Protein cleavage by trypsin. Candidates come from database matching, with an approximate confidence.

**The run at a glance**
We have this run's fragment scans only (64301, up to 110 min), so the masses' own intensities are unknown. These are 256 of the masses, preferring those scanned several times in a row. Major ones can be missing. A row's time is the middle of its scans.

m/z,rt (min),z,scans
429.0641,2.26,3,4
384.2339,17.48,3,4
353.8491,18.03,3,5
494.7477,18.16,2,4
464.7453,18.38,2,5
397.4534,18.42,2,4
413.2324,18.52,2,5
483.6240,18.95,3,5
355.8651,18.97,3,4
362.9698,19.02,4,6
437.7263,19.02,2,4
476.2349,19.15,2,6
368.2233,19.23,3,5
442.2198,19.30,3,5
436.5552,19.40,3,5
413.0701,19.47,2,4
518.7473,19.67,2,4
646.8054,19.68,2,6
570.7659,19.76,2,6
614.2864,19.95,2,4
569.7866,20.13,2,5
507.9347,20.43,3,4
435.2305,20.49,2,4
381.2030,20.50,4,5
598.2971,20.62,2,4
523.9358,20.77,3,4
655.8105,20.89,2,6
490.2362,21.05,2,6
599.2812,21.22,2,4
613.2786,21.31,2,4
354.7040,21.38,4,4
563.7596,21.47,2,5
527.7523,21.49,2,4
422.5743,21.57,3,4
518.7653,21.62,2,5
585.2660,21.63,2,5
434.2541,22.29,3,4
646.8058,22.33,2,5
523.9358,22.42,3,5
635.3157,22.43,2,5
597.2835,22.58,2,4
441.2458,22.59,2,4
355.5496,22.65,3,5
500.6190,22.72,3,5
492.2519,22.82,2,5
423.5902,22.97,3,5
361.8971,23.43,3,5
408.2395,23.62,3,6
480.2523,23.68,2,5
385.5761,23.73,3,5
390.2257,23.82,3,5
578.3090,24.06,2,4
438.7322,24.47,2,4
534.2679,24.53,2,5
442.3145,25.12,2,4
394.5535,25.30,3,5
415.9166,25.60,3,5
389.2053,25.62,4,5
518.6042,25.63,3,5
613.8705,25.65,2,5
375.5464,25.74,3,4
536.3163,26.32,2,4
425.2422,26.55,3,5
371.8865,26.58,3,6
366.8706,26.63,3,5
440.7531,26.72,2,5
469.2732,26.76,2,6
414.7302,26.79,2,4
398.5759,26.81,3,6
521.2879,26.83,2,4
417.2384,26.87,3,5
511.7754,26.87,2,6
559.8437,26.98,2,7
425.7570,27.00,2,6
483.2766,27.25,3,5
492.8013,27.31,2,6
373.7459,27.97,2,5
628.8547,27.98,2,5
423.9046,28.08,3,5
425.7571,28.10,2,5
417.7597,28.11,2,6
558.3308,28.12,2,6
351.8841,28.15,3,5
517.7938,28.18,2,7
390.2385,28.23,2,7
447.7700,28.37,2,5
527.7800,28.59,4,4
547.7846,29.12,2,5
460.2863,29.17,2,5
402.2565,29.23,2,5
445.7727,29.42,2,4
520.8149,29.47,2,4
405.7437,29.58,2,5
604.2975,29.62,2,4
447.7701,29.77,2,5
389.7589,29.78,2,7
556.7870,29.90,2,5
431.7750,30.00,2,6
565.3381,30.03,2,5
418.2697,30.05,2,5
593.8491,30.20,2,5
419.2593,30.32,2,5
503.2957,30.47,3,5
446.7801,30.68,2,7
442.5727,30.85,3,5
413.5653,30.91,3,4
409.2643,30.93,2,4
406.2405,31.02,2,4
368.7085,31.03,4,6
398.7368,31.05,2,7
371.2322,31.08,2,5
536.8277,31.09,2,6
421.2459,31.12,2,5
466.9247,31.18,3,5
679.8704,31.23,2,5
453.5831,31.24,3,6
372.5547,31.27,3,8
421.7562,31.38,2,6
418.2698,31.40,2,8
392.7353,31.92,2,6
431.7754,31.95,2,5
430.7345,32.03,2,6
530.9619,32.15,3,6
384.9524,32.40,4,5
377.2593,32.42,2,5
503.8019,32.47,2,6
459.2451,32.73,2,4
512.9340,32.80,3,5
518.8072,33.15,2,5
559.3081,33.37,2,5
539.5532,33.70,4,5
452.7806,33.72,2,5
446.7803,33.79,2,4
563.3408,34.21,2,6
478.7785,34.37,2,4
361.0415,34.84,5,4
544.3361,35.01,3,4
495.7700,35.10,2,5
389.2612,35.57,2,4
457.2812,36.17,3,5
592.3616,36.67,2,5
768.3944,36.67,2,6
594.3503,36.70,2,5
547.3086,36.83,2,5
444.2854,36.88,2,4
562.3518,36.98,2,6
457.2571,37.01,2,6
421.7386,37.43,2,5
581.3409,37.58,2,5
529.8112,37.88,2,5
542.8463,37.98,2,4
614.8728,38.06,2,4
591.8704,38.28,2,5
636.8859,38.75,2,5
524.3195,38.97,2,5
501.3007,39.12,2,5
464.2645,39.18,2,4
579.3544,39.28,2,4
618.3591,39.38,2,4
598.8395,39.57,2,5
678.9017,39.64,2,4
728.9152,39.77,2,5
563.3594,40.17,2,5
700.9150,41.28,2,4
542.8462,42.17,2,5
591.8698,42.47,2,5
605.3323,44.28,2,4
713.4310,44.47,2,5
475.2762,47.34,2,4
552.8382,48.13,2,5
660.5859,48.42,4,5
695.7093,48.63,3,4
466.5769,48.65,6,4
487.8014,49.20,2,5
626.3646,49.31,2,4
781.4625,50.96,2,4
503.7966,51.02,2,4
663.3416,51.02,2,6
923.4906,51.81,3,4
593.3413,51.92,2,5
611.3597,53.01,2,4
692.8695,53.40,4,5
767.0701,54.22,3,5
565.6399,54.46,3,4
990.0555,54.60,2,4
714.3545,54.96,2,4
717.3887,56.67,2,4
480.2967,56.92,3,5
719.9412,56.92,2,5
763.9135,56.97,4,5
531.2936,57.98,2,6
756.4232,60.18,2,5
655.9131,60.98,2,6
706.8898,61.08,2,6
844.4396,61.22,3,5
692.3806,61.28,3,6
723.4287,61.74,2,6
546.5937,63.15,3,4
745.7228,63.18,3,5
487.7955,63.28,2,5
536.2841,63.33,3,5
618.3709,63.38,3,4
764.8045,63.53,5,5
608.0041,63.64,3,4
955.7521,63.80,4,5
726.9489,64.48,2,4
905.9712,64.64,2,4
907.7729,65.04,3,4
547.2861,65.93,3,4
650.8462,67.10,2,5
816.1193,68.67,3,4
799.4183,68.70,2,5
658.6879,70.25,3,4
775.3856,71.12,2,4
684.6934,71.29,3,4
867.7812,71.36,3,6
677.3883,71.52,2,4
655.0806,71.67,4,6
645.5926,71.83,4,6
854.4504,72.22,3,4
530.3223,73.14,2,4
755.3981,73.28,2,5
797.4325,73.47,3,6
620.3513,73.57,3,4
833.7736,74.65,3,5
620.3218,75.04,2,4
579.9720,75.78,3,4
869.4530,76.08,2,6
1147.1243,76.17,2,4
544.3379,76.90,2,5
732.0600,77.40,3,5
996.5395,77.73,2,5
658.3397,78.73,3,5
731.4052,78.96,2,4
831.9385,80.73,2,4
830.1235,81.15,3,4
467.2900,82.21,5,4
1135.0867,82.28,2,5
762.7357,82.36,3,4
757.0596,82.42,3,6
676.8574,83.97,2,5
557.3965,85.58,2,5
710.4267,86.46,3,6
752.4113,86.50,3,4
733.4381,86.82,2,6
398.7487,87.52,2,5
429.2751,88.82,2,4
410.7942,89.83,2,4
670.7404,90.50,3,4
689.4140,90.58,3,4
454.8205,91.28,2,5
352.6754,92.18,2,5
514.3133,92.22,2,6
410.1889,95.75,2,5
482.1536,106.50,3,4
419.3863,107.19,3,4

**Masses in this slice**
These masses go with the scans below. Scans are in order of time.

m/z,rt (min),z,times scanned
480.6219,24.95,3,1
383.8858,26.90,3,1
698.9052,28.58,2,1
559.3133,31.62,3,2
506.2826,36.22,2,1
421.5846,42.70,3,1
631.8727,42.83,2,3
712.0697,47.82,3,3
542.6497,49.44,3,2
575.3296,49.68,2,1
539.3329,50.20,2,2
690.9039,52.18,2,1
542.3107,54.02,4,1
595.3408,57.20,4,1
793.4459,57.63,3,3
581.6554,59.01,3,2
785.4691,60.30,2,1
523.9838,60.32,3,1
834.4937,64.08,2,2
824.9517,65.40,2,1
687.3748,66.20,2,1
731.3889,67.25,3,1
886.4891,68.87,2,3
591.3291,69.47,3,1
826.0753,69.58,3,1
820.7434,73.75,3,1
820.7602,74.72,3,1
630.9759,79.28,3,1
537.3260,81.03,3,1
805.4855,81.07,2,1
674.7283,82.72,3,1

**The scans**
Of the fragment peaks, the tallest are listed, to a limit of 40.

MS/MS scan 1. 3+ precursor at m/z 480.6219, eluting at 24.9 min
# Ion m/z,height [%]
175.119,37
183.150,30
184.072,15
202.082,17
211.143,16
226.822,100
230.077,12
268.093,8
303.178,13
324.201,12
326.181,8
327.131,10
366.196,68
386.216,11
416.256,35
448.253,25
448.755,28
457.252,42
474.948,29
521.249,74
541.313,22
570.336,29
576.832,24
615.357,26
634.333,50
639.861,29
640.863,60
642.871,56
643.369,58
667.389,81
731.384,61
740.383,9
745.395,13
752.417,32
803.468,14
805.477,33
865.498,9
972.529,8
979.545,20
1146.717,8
Ranking:
1. (+304.21)-RNIHQQALR: 99%
Peak assignments:
175.12: y(1)
752.42: y(6)
474.95: parent-NH3^3
615.36: y(5)
576.83: b(7)^2
541.31: b(6)^2
979.55: y(8)
865.50: y(7)

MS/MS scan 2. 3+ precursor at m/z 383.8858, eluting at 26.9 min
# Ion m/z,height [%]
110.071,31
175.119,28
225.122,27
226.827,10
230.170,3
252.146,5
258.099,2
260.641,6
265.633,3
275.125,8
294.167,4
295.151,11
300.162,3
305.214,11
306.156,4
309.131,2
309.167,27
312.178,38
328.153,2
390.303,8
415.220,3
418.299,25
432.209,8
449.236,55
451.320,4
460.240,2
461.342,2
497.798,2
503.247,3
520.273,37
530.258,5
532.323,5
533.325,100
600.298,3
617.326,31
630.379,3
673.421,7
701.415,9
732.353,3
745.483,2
Ranking:
1. (+304.21)-LDPAHHR: 99%
Peak assignments:
533.33: b(2)
449.24: y(3)
312.18: y(2)
520.27: y(4)
617.33: y(5)
110.07: imm H
175.12: y(1)
225.12: y(3)^2
309.17: y(5)^2
418.30: b(1)
305.21: whole tag
295.15: y(2)-NH3
701.42: b(4)
390.30: a(1)
275.13: int. HH
432.21: y(3)-NH3
673.42: a(4)
260.64: y(4)^2
294.17: y(2)-H2O
306.16: int. PAH
503.25: y(4)-NH3
630.38: b(3)
732.35: y(6)
600.30: y(5)-NH3

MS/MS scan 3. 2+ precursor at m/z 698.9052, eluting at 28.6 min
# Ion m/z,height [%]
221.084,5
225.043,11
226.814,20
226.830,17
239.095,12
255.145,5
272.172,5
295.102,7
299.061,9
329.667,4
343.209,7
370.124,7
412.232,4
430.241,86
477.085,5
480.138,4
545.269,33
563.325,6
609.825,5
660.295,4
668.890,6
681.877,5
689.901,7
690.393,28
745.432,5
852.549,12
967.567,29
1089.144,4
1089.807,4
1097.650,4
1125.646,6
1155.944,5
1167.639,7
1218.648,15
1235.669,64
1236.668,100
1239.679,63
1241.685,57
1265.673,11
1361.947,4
Ranking:
1. (+304.21)-K(+304.21)DDSAPR: 99%
Peak assignments:
430.24: y(4)
545.27: y(5)
967.57: b(3)
690.39: parent-NH3^2
852.55: b(2)
343.21: y(3)
689.90: parent-H2O^2
563.33: b(5)^2
1125.65: b(5)
255.15: y(2)-NH3
272.17: y(2)
660.30: y(6)
1097.65: a(5)
412.23: y(4)-H2O

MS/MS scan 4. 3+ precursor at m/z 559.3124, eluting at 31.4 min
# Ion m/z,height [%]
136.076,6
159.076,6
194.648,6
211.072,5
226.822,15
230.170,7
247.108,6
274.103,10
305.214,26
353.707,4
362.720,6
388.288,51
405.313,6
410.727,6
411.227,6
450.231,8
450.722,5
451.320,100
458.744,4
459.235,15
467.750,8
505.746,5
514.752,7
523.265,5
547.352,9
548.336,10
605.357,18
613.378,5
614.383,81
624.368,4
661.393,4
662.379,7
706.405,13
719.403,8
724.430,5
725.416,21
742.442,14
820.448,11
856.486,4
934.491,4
Ranking:
1. TGDK(+304.21)NNQYK(+304.21): 99%
Peak assignments:
451.32: y(1)
614.38: y(2)
305.21: whole tag
725.42: y(3)-NH3
605.36: int. GDK(+304.21)
459.24: b(6)-NH3^2
742.44: y(3)
706.41: b(4)
820.45: b(5)
548.34: int. DK(+304.21)
274.10: b(3)
547.35: int. K(+304.21)N
719.40: int. GDK(+304.21)N
467.75: b(6)^2
662.38: int. DK(+304.21)N
159.08: b(2)
136.08: imm Y
410.73: b(5)^2
724.43: y(3)-H2O
523.27: b(7)-NH3^2
458.74: b(6)-H2O^2
856.49: y(4)
934.49: b(6)
661.39: int. K(+304.21)NN
353.71: b(4)^2

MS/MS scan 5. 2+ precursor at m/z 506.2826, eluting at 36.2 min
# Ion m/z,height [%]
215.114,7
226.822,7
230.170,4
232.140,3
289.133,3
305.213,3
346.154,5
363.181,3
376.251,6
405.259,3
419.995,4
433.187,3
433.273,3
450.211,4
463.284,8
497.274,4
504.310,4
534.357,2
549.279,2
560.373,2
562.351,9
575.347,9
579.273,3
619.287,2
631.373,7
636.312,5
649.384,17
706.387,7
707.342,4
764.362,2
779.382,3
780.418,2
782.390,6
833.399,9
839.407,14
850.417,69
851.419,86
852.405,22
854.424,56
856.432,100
Ranking:
1. (+304.21)-ASVSMGR: 99%
Peak assignments:
649.38: b(4)
562.35: b(3)
463.28: b(2)
631.37: b(4)-H2O
215.11: y(2)-NH3
376.25: b(1)
636.31: y(6)
346.15: y(3)-NH3
450.21: y(4)
497.27: parent-H2O^2
305.21: whole tag
232.14: y(2)
363.18: y(3)
433.19: y(4)-NH3
534.36: a(3)
780.42: b(5)
549.28: y(5)
619.29: y(6)-NH3

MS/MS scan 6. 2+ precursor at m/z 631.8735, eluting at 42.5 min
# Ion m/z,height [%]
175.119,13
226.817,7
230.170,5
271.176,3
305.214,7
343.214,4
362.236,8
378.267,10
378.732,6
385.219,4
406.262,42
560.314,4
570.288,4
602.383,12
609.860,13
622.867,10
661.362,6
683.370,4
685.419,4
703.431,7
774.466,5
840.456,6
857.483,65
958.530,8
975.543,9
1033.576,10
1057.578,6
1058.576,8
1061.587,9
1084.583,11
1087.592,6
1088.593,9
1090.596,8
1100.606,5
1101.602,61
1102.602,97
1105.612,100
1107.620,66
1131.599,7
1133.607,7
Ranking:
1. (+304.21)-TPVTASNIR: 99%
Peak assignments:
857.48: y(8)
406.26: b(1)
175.12: y(1)
602.38: b(3)
378.27: a(1)
622.87: parent-H2O^2
975.54: b(7)
703.43: b(4)
305.21: whole tag
661.36: y(6)
840.46: y(8)-NH3
774.47: b(5)
385.22: y(3)-NH3
570.29: int. PVTASN
560.31: y(5)
685.42: b(4)-H2O
271.18: y(2)-NH3

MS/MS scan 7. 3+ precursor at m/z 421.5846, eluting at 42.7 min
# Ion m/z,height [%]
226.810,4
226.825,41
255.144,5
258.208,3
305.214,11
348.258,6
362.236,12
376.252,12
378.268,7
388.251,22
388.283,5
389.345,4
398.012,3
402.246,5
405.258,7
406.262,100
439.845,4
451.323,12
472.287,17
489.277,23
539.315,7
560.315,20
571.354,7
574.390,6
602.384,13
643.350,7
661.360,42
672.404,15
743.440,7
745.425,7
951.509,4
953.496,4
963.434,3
The same neutral mass as scan 6, at another charge and at about the same time. Recurring here: scan 6's b(1), b(3), y(5) and y(6).
Ranking:
1. (+304.21)-TPVTASNIR: 99%
Peak assignments:
406.26: b(1)
661.36: y(6)
489.28: y(4)
560.32: y(5)
602.38: b(3)
305.21: whole tag
643.35: y(6)-H2O
378.27: a(1)
574.39: a(3)
402.25: y(3)

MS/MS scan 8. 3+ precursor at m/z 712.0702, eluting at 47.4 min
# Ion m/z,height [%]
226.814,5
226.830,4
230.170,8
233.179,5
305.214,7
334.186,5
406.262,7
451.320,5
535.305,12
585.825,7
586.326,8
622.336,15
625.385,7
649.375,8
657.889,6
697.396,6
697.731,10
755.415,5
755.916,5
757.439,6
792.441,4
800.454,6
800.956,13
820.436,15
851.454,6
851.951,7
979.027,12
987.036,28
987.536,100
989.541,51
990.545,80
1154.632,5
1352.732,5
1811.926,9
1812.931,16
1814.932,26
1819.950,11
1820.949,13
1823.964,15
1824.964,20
Ranking:
1. (+304.21)-TESPTPPRPLESSK(+304.21): 99%
Peak assignments:
820.44: b(5)
622.34: b(3)
535.31: b(2)
649.38: y(9)-NH3^2
586.33: b(8)^2 M+1
625.39: y(3)
585.83: b(8)^2
406.26: b(1)
305.21: whole tag
657.89: y(9)^2
800.45: y(12)^2
755.92: b(11)^2 M+1
755.42: b(11)^2
451.32: y(1)
792.44: a(5)

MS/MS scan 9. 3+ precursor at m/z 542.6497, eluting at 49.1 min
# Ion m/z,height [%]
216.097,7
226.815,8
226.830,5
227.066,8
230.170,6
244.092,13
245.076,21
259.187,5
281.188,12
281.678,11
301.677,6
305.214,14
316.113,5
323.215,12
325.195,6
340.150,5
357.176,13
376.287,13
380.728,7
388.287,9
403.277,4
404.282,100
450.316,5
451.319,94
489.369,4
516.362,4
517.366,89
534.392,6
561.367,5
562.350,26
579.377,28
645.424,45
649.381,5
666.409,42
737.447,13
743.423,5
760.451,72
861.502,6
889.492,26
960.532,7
Ranking:
1. (+304.21)-VIQDEASQK(+304.21): 99%
Peak assignments:
404.28: b(1)
451.32: y(1)
517.37: b(2)
760.45: b(4)
645.42: b(3)
666.41: y(3)
579.38: y(2)
889.49: b(5)
562.35: y(2)-NH3
245.08: int. DE
305.21: whole tag
376.29: a(1)
737.45: y(4)
244.09: int. QD
357.18: int. IQD
281.68: y(2)-NH3^2
227.07: int. DE-H2O
216.10: int. SQ
960.53: b(6)
861.50: a(5)
325.20: y(3)-NH3^2
561.37: y(2)-H2O
743.42: b(4)-NH3
649.38: y(3)-NH3
316.11: int. DEA
489.37: a(2)

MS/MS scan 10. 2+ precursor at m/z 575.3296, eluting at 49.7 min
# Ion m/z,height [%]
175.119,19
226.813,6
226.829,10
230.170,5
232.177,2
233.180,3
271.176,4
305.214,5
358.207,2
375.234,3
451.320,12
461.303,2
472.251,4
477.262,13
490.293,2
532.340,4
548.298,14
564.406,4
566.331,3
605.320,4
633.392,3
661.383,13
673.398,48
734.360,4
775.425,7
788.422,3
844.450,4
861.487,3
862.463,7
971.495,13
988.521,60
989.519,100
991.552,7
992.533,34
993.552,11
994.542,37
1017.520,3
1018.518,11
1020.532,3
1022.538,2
Ranking:
1. (+304.21)-GDALNSLR: 99%
Peak assignments:
673.40: y(6)
175.12: y(1)
548.30: b(3)
661.38: b(4)
477.26: b(2)
862.46: b(6)
775.43: b(5)
305.21: whole tag
844.45: b(6)-H2O
472.25: y(4)-NH3
271.18: y(2)-NH3
375.23: y(3)
633.39: a(4)
788.42: y(7)
358.21: y(3)-NH3

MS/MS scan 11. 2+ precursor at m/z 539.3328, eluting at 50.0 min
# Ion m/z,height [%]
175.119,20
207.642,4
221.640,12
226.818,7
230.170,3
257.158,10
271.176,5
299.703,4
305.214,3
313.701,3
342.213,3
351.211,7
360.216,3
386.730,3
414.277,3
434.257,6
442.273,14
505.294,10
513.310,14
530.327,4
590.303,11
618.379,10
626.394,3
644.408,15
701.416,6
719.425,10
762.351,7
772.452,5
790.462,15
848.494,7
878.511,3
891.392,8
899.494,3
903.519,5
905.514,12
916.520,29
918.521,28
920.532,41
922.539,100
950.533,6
Ranking:
1. (+304.21)-EAITAIR: 99%
Peak assignments:
175.12: y(1)
790.46: b(5)
644.41: y(6)
442.27: y(4)-H2O
221.64: y(4)-H2O^2
719.43: b(4)
505.29: b(2)
618.38: b(3)
434.26: b(1)
701.42: b(4)-H2O
772.45: b(5)-H2O
271.18: y(2)-NH3
530.33: parent-H2O^2
626.39: y(6)-H2O
305.21: whole tag
313.70: y(6)-H2O^2
342.21: y(3)-NH3

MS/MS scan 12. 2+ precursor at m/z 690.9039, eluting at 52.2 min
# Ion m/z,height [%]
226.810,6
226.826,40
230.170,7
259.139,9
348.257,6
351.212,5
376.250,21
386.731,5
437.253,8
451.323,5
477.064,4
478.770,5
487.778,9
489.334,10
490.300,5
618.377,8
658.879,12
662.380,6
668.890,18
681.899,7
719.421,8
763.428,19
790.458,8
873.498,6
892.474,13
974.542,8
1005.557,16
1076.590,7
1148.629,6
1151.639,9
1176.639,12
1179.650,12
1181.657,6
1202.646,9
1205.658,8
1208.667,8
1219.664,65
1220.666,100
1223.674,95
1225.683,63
Ranking:
1. (+304.21)-AIQ(+0.98)TATTITR: 99%
Peak assignments:
376.25: b(1)
763.43: y(7)
1005.56: y(9)
892.47: y(8)
489.33: b(2)
259.14: y(2)-NH3
618.38: b(3)
719.42: b(4)
790.46: b(5)
974.54: b(7)-H2O
681.90: parent-H2O^2
348.26: a(1)
662.38: y(6)
873.50: b(6)-H2O
490.30: y(4)

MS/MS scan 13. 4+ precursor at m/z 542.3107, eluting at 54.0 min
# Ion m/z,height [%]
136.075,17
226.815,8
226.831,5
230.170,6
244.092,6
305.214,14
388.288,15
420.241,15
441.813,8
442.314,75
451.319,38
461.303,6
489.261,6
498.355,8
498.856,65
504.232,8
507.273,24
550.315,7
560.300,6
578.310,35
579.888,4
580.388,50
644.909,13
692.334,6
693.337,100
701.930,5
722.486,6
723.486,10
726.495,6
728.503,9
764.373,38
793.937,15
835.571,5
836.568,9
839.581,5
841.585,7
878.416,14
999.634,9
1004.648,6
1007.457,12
Ranking:
1. (+304.21)-DSADANEYLK(+304.21)K(+304.21): 99%
Peak assignments:
693.34: b(4)
442.31: y(2)^2
498.86: y(3)^2
580.39: y(4)^2
764.37: b(5)
451.32: y(1)
578.31: b(3)
507.27: b(2)
136.08: imm Y
420.24: b(1)
878.42: b(6)
305.21: whole tag
644.91: y(5)^2
1007.46: b(7)
550.32: a(3)
244.09: int. NE
560.30: b(3)-H2O
489.26: b(2)-H2O
701.93: y(6)^2

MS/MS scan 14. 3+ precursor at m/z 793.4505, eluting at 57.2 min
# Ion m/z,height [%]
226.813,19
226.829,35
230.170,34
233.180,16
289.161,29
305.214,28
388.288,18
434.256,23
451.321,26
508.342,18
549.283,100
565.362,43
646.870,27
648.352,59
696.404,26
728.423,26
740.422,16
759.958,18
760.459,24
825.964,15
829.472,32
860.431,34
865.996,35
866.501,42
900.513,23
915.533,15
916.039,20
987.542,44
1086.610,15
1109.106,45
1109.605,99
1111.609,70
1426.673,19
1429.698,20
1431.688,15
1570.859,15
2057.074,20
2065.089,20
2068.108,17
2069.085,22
Ranking:
1. (+304.21)-EDVPDK(+304.21)VSATYGGK(+304.21): 99%
Peak assignments:
549.28: b(2)
648.35: b(3)
987.54: y(7)
565.36: y(3)
866.50: y(11)^2 M+1
866.00: y(11)^2
860.43: b(5)
829.47: y(5)
305.21: whole tag
646.87: b(6)^2
728.42: y(4)
696.40: b(7)^2
451.32: y(1)
760.46: y(9)^2 M+1
434.26: b(1)
900.51: y(6)
916.04: y(12)^2 M+1
508.34: y(2)
759.96: y(9)^2
825.96: b(10)^2
915.53: y(12)^2
1086.61: y(8)

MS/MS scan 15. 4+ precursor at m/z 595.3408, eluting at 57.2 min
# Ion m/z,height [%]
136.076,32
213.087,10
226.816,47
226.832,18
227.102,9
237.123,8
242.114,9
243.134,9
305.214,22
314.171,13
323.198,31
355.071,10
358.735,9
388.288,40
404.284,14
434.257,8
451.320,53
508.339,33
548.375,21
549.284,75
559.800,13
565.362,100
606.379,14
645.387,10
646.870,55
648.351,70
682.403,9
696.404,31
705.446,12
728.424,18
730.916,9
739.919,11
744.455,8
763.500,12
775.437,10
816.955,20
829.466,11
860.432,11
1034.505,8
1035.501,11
Same neutral mass as scan 14, at another charge and at about the same time. The peaks in common include scan 14's b(5), b(6)^2, b(7)^2, y(1), y(2), y(3), y(4) and y(5).
Ranking:
1. (+304.21)-EDVPDK(+304.21)VSATYGGK(+304.21): 99%
Peak assignments:
565.36: y(3)
549.28: b(2)
648.35: b(3)
646.87: b(6)^2
451.32: y(1)
508.34: y(2)
136.08: imm Y
696.40: b(7)^2
305.21: whole tag
816.96: b(10)-H2O^2
728.42: y(4)
860.43: b(5)
739.92: b(8)^2
829.47: y(5)
213.09: int. PD
775.44: b(9)^2
645.39: int. PDK(+304.21)
730.92: b(8)-H2O^2
434.26: b(1)
744.46: int. VPDK(+304.21)

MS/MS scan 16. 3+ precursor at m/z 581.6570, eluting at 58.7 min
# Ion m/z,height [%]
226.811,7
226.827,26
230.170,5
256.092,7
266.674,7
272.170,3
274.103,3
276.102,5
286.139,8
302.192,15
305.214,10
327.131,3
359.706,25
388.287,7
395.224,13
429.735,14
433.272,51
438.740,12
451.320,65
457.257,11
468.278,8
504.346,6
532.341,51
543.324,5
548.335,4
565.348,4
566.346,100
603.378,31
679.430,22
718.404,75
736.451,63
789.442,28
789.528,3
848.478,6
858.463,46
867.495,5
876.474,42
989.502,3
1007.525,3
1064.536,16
Ranking:
1. (+304.21)-QVADASMGLDK(+304.21): 99%
Peak assignments:
566.35: y(2)
718.40: b(4)
451.32: y(1)
736.45: y(4)
532.34: b(2)
433.27: b(1)
858.46: b(6)-H2O
876.47: b(6)
603.38: b(3)
789.44: b(5)
679.43: y(3)
1064.54: b(8)
305.21: whole tag
286.14: int. VAD
256.09: int. DAS-H2O
504.35: a(2)
848.48: a(6)
867.50: y(5)
276.10: int. SMG
548.34: y(2)-H2O
989.50: b(7)-H2O
274.10: int. DAS

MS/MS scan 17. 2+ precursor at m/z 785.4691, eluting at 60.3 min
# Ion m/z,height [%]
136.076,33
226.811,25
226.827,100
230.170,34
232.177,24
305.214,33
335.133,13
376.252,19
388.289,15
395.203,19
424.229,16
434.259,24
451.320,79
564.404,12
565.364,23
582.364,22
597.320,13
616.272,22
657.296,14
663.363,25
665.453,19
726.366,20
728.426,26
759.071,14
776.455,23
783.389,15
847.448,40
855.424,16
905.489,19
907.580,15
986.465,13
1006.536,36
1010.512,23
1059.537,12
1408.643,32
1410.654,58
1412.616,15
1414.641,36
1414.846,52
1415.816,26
Ranking:
1. (+304.21)-ASAQ(+0.98)LETIK(+304.21): 95%
Peak assignments:
451.32: y(1)
1006.54: b(7)
305.21: whole tag
663.36: b(4)
376.25: b(1)
665.45: y(3)
905.49: b(6)
907.58: y(5)
564.40: y(2)

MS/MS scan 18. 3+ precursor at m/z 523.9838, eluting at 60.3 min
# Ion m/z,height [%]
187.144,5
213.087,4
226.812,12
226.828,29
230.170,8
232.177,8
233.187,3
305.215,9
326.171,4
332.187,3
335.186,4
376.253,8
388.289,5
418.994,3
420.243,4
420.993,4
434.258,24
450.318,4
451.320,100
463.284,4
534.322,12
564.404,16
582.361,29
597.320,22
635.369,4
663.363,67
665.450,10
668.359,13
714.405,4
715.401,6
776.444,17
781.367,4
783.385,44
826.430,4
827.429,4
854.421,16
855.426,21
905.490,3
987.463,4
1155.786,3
The same neutral mass as scan 17, at another charge and at about the same time. Recurring here: that scan's b(1), b(4), b(6), y(1), y(2) and y(3).
Ranking:
1. (+304.21)-ASAQ(+0.98)LETIK(+304.21): 99%
Peak assignments:
451.32: y(1)
663.36: b(4)
776.44: b(5)
564.40: y(2)
534.32: b(3)
665.45: y(3)
305.22: whole tag
376.25: b(1)
635.37: a(4)
463.28: b(2)
905.49: b(6)

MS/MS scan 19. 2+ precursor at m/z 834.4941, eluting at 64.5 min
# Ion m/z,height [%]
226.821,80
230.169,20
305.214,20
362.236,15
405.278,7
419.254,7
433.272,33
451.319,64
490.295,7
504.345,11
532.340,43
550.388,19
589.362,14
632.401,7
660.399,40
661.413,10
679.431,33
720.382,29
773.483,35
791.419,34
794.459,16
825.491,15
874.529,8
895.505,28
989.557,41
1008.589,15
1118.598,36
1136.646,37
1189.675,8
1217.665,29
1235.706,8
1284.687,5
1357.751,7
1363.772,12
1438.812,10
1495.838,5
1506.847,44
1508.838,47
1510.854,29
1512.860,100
Ranking:
1. (+304.21)-GAVGALTDEVK(+304.21): 99%
Peak assignments:
451.32: y(1)
532.34: b(3)
989.56: b(8)
660.40: b(5)
1136.65: y(8)
1118.60: b(9)
773.48: b(6)
433.27: b(2)
679.43: y(3)
1217.67: b(10)
895.51: y(5)
305.21: whole tag
550.39: y(2)
794.46: y(4)
362.24: b(1)
1008.59: y(6)
825.49: parent-H2O^2
589.36: b(4)
504.35: a(3)
661.41: y(3)-H2O
1235.71: y(9)
874.53: b(7)
1189.68: a(10)
632.40: a(5)
405.28: a(2)

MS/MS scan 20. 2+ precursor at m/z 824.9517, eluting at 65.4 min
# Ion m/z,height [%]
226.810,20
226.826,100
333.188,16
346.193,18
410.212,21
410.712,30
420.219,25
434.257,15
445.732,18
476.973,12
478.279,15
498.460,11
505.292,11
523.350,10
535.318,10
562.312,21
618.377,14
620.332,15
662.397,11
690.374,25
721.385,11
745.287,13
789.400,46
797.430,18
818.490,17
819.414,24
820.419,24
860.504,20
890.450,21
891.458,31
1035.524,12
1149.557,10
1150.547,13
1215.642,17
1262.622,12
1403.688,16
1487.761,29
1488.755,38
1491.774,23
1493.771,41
Ranking:
1. (+304.21)-EALLEPQNAGFR: 90%
Peak assignments:
789.40: y(7)
860.50: b(5)
1215.64: y(11)
434.26: b(1)
618.38: b(3)
505.29: b(2)
Looks chimeric with: (+304.21)-EGAQEALGM(+15.99)LDNAQTSISGTR (3+), giving y(3) 333.19, y(4) 420.22, b(3) 562.31, y(6) 620.33, b(4) 690.37, y(7) 721.39, b(5) 819.41, b(6) 890.45

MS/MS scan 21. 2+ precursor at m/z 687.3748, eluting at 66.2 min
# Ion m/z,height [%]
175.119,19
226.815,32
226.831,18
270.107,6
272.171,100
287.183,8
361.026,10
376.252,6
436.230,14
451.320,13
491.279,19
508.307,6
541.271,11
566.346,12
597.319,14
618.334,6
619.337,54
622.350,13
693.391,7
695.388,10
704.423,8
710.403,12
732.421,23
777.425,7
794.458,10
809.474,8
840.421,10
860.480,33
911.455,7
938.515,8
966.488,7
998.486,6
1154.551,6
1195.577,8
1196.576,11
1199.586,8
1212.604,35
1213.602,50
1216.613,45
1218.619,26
Ranking:
1. (+304.21)-YEIVEFNR: 90%
Peak assignments:
175.12: y(1)
436.23: y(3)
597.32: b(2)
710.40: b(3)
938.52: b(5)
809.47: b(4)
777.43: y(6)

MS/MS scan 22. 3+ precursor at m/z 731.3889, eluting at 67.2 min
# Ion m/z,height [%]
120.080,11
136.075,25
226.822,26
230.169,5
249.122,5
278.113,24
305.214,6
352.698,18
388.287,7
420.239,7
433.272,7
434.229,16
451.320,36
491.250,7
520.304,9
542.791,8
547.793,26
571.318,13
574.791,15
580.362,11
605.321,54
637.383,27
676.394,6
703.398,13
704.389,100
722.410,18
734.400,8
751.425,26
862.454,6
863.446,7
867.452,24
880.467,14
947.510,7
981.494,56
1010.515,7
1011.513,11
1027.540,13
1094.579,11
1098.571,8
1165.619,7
Ranking:
1. (+304.21)-DGQVYNIAFENGEK(+304.21): 99%
Peak assignments:
704.39: b(4)
981.49: b(6)
605.32: b(3)
451.32: y(1)
637.38: y(3)
751.43: y(4)
136.08: imm Y
278.11: int. YN
867.45: b(5)
880.47: y(5)
1027.54: y(6)
580.36: y(2)
1094.58: b(7)
120.08: imm F
1098.57: y(7)
734.40: y(4)-NH3
420.24: b(1)
1165.62: b(8)
863.45: y(5)-NH3
1010.52: y(6)-NH3
305.21: whole tag
862.45: y(5)-H2O
676.39: a(4)

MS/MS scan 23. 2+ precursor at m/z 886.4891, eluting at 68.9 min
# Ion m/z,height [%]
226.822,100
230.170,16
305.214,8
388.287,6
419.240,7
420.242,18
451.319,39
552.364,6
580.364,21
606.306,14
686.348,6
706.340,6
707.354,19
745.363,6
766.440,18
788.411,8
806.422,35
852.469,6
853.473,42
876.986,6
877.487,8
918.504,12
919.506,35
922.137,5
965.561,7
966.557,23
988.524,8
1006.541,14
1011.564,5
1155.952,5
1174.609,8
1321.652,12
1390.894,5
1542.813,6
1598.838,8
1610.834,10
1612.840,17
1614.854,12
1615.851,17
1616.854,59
Ranking:
1. (+304.21)-DGETVISWEK(+304.21): 99%
Peak assignments:
853.47: y(4)
451.32: y(1)
919.51: b(6)
806.42: b(5)
966.56: y(5)
580.36: y(2)
707.35: b(4)
420.24: b(1)
766.44: y(3)
606.31: b(3)
1006.54: b(7)
1321.65: b(9)
788.41: b(5)-H2O
305.21: whole tag
1174.61: b(8)-H2O
988.52: b(7)-H2O
877.49: parent-H2O^2

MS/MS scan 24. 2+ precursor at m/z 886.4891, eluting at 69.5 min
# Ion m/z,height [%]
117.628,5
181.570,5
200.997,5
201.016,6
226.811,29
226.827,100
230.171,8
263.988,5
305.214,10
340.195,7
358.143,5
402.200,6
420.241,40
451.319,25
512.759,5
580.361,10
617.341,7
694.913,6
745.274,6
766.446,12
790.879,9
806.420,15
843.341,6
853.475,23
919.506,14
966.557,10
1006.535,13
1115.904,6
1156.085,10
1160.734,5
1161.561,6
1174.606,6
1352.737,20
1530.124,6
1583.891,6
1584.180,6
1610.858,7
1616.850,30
Same precursor as scan 23. Shared peaks include that scan's b(5), b(6), b(7), y(1), y(2), y(3), y(4) and y(5).
Ranking:
1. (+304.21)-DGETVISWEK(+304.21): 99%
Peak assignments:
420.24: b(1)
451.32: y(1)
853.48: y(4)
1352.74: y(9)
806.42: b(5)
919.51: b(6)
1006.54: b(7)
766.45: y(3)
580.36: y(2)
305.21: whole tag
966.56: y(5)
1174.61: b(8)-H2O

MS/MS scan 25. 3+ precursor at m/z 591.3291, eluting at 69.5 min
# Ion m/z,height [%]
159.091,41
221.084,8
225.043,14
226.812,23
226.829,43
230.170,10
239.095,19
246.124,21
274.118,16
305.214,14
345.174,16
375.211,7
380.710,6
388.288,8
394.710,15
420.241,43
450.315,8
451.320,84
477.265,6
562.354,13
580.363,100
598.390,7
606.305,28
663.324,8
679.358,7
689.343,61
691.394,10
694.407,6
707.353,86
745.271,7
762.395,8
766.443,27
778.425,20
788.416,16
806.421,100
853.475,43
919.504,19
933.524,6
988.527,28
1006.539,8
The same neutral mass as scan 23, at another charge. Shared peaks include that scan's b(4), b(5), b(6), b(7), y(1), y(2), y(3) and y(4).
Ranking:
1. (+304.21)-DGETVISWEK(+304.21): 99%
Peak assignments:
806.42: b(5)
580.36: y(2)
707.35: b(4)
451.32: y(1)
689.34: b(4)-H2O
853.48: y(4)
420.24: b(1)
159.09: imm W
606.31: b(3)
988.53: b(7)-H2O
766.44: y(3)
246.12: int. SW-CO
778.43: a(5)
919.50: b(6)
788.42: b(5)-H2O
274.12: int. SW
305.21: whole tag
562.35: y(2)-H2O
1006.54: b(7)
679.36: a(4)
375.21: y(3)-NH3^2
477.27: b(2)

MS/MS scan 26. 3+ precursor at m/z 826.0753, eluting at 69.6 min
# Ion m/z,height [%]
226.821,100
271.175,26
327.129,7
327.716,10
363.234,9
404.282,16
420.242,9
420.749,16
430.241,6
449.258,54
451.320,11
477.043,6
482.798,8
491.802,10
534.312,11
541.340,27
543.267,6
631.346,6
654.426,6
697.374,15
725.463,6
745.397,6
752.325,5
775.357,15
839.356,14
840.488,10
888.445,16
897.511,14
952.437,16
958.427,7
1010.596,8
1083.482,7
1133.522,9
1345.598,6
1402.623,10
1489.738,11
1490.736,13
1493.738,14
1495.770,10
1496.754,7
Ranking:
1. (+304.21)-VHLADGLGPDNMLSEEAM(+15.99)TR: 99%
Peak assignments:
449.26: b(6)^2
541.34: b(2)
271.18: b(2)^2
420.75: b(5)^2
952.44: y(8)
888.45: y(8)-CH4SO
404.28: b(1)
697.37: b(11)^2
775.36: y(7)-CH4SO
839.36: y(7)
897.51: b(6)
534.31: b(8)^2
1402.62: y(13)-CH4SO
327.72: b(3)^2
840.49: b(5)
363.23: b(4)^2
1133.52: y(10)-CH4SO
1010.60: b(7)
327.13: int. PDN
1083.48: y(9)
1345.60: y(12)-CH4SO
654.43: b(3)
430.24: y(4)-CH4SO
631.35: b(10)-H2O^2
725.46: b(4)
752.33: y(6)

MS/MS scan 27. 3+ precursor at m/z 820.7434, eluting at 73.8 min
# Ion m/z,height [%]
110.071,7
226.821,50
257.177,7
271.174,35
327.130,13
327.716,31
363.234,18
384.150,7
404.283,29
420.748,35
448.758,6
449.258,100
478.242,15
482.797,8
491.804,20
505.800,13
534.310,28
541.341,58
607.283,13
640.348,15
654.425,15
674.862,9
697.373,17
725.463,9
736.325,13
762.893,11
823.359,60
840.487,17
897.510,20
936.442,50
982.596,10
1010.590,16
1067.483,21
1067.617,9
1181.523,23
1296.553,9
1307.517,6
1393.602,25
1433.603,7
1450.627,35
Against scan 26, the neutral mass is about 16.00 Da lighter. The peaks in common include scan 26's b(4)^2, b(5), b(5)^2, b(6), b(6)^2, b(7), b(8)^2 and b(11)^2. Moved by the same mass: that scan's y(6) to 736.33, y(7) to 823.36, y(8) to 936.44, y(9) to 1067.48.
Ranking:
1. (+304.21)-VHLADGLGPDNMLSEEAMTR: 99%
Peak assignments:
449.26: b(6)^2
823.36: y(7)
541.34: b(2)
936.44: y(8)
271.17: b(2)^2
420.75: b(5)^2
1450.63: y(13)
327.72: b(3)^2
404.28: b(1)
534.31: b(8)^2
1393.60: y(12)
1181.52: y(10)
1067.48: y(9)
897.51: b(6)
363.23: b(4)^2
840.49: b(5)
697.37: b(11)^2
1010.59: b(7)
478.24: y(4)
654.43: b(3)
640.35: b(10)^2
607.28: y(5)
736.33: y(6)
327.13: int. PDN
505.80: b(7)^2
762.89: b(12)^2
982.60: a(7)
725.46: b(4)
1296.55: y(11)
1067.62: b(8)
110.07: imm H
1433.60: y(13)-NH3
384.15: int. GPDN

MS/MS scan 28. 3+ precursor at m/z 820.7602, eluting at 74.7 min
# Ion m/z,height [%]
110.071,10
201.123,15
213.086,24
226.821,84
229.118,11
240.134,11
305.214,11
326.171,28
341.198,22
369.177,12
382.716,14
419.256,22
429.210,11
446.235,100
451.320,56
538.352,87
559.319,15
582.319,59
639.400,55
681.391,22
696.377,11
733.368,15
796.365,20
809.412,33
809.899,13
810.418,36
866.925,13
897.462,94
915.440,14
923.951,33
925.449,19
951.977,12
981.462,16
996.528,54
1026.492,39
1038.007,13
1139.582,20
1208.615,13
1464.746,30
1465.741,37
Ranking:
1. (+304.21)-NYVTDVPDLITDNHIPSSR: 99%
Peak assignments:
446.24: y(4)
897.46: b(5)
582.32: b(2)
996.53: b(6)
1026.49: y(9)
1465.74: y(13) M+1
810.42: y(7)
1464.75: y(13)
326.17: int. PDL
213.09: int. PD
681.39: b(3)
419.26: b(1)
1139.58: y(10)
925.45: y(8)
559.32: y(5)
201.12: int. VT
1208.62: b(8)
229.12: int. DL
305.21: whole tag
429.21: y(4)-NH3
696.38: y(6)
110.07: imm H

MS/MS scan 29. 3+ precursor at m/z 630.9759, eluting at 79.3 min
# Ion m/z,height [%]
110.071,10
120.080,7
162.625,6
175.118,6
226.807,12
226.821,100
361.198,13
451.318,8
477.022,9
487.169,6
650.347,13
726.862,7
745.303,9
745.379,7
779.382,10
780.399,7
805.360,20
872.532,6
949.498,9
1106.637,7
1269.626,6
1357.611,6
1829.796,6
Ranking:
1. (+304.21)-MVDELGHWEEWR: 99%
Peak assignments:
805.36: y(5)
361.20: y(2)
650.35: b(3)
110.07: imm H
779.38: b(4)
949.50: b(6)
175.12: y(1)

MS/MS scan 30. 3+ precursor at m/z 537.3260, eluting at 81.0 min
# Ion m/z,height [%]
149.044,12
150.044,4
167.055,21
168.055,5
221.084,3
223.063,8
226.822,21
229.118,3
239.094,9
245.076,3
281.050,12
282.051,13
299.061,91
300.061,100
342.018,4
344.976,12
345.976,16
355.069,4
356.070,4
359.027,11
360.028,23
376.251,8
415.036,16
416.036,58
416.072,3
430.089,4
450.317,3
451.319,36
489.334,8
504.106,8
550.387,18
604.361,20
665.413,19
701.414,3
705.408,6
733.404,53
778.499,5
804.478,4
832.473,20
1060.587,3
Ranking:
1. (+304.21)-ALDEVLDVK(+304.21): 99%
Peak assignments:
733.40: b(4)
451.32: y(1)
832.47: b(5)
604.36: b(3)
665.41: y(3)
550.39: y(2)
376.25: b(1)
489.33: b(2)
705.41: a(4)
778.50: y(4)
804.48: a(5)
1060.59: b(7)

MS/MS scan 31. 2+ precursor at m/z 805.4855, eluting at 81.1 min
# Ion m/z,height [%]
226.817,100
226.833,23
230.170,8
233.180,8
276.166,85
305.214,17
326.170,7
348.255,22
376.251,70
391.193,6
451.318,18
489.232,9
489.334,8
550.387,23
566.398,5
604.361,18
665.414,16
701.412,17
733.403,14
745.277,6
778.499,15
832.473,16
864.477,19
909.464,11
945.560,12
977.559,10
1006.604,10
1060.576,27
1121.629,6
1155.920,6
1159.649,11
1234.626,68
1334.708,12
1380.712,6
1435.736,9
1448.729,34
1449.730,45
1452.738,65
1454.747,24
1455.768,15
Same neutral mass as scan 30, at another charge and at about the same time. Shared peaks include that scan's b(3), b(4), b(5), b(7), y(1), y(2), y(3) and y(4).
Ranking:
1. (+304.21)-ALDEVLDVK(+304.21): 99%
Peak assignments:
376.25: b(1)
1060.58: b(7)
550.39: y(2)
348.26: a(1)
604.36: b(3)
451.32: y(1)
305.21: whole tag
665.41: y(3)
832.47: b(5)
778.50: y(4)
733.40: b(4)
945.56: b(6)
1159.65: b(8)
1006.60: y(6)
489.33: b(2)
1121.63: y(7)

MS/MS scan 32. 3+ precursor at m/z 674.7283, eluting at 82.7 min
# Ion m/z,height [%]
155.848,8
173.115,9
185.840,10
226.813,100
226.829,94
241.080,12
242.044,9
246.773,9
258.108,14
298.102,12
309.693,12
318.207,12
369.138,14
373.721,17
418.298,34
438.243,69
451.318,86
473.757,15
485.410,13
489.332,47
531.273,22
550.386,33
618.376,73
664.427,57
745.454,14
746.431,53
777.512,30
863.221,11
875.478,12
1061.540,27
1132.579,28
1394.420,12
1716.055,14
Ranking: no confident match

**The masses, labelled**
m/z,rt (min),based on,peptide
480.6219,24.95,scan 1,(+304.21)-RNIHQQALR
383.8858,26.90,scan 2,(+304.21)-LDPAHHR
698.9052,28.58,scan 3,(+304.21)-K(+304.21)DDSAPR
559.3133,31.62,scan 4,TGDK(+304.21)NNQYK(+304.21)
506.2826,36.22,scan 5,(+304.21)-ASVSMGR
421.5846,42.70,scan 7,(+304.21)-TPVTASNIR
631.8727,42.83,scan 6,(+304.21)-TPVTASNIR
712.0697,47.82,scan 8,(+304.21)-TESPTPPRPLESSK(+304.21)
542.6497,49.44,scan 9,(+304.21)-VIQDEASQK(+304.21)
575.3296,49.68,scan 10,(+304.21)-GDALNSLR
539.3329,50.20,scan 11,(+304.21)-EAITAIR
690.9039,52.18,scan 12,(+304.21)-AIQ(+0.98)TATTITR
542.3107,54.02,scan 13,(+304.21)-DSADANEYLK(+304.21)K(+304.21)
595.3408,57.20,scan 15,(+304.21)-EDVPDK(+304.21)VSATYGGK(+304.21)
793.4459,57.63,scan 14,(+304.21)-EDVPDK(+304.21)VSATYGGK(+304.21)
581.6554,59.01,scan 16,(+304.21)-QVADASMGLDK(+304.21)
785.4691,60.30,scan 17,(+304.21)-ASAQ(+0.98)LETIK(+304.21)
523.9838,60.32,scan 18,(+304.21)-ASAQ(+0.98)LETIK(+304.21)
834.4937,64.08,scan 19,(+304.21)-GAVGALTDEVK(+304.21)
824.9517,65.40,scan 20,(+304.21)-EALLEPQNAGFR
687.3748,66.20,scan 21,(+304.21)-YEIVEFNR
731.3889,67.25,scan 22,(+304.21)-DGQVYNIAFENGEK(+304.21)
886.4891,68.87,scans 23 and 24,(+304.21)-DGETVISWEK(+304.21)
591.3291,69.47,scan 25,(+304.21)-DGETVISWEK(+304.21)
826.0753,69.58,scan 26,(+304.21)-VHLADGLGPDNMLSEEAM(+15.99)TR
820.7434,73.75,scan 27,(+304.21)-VHLADGLGPDNMLSEEAMTR
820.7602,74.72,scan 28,(+304.21)-NYVTDVPDLITDNHIPSSR
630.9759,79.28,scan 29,(+304.21)-MVDELGHWEEWR
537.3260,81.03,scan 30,(+304.21)-ALDEVLDVK(+304.21)
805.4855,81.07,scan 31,(+304.21)-ALDEVLDVK(+304.21)
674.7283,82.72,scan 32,unknown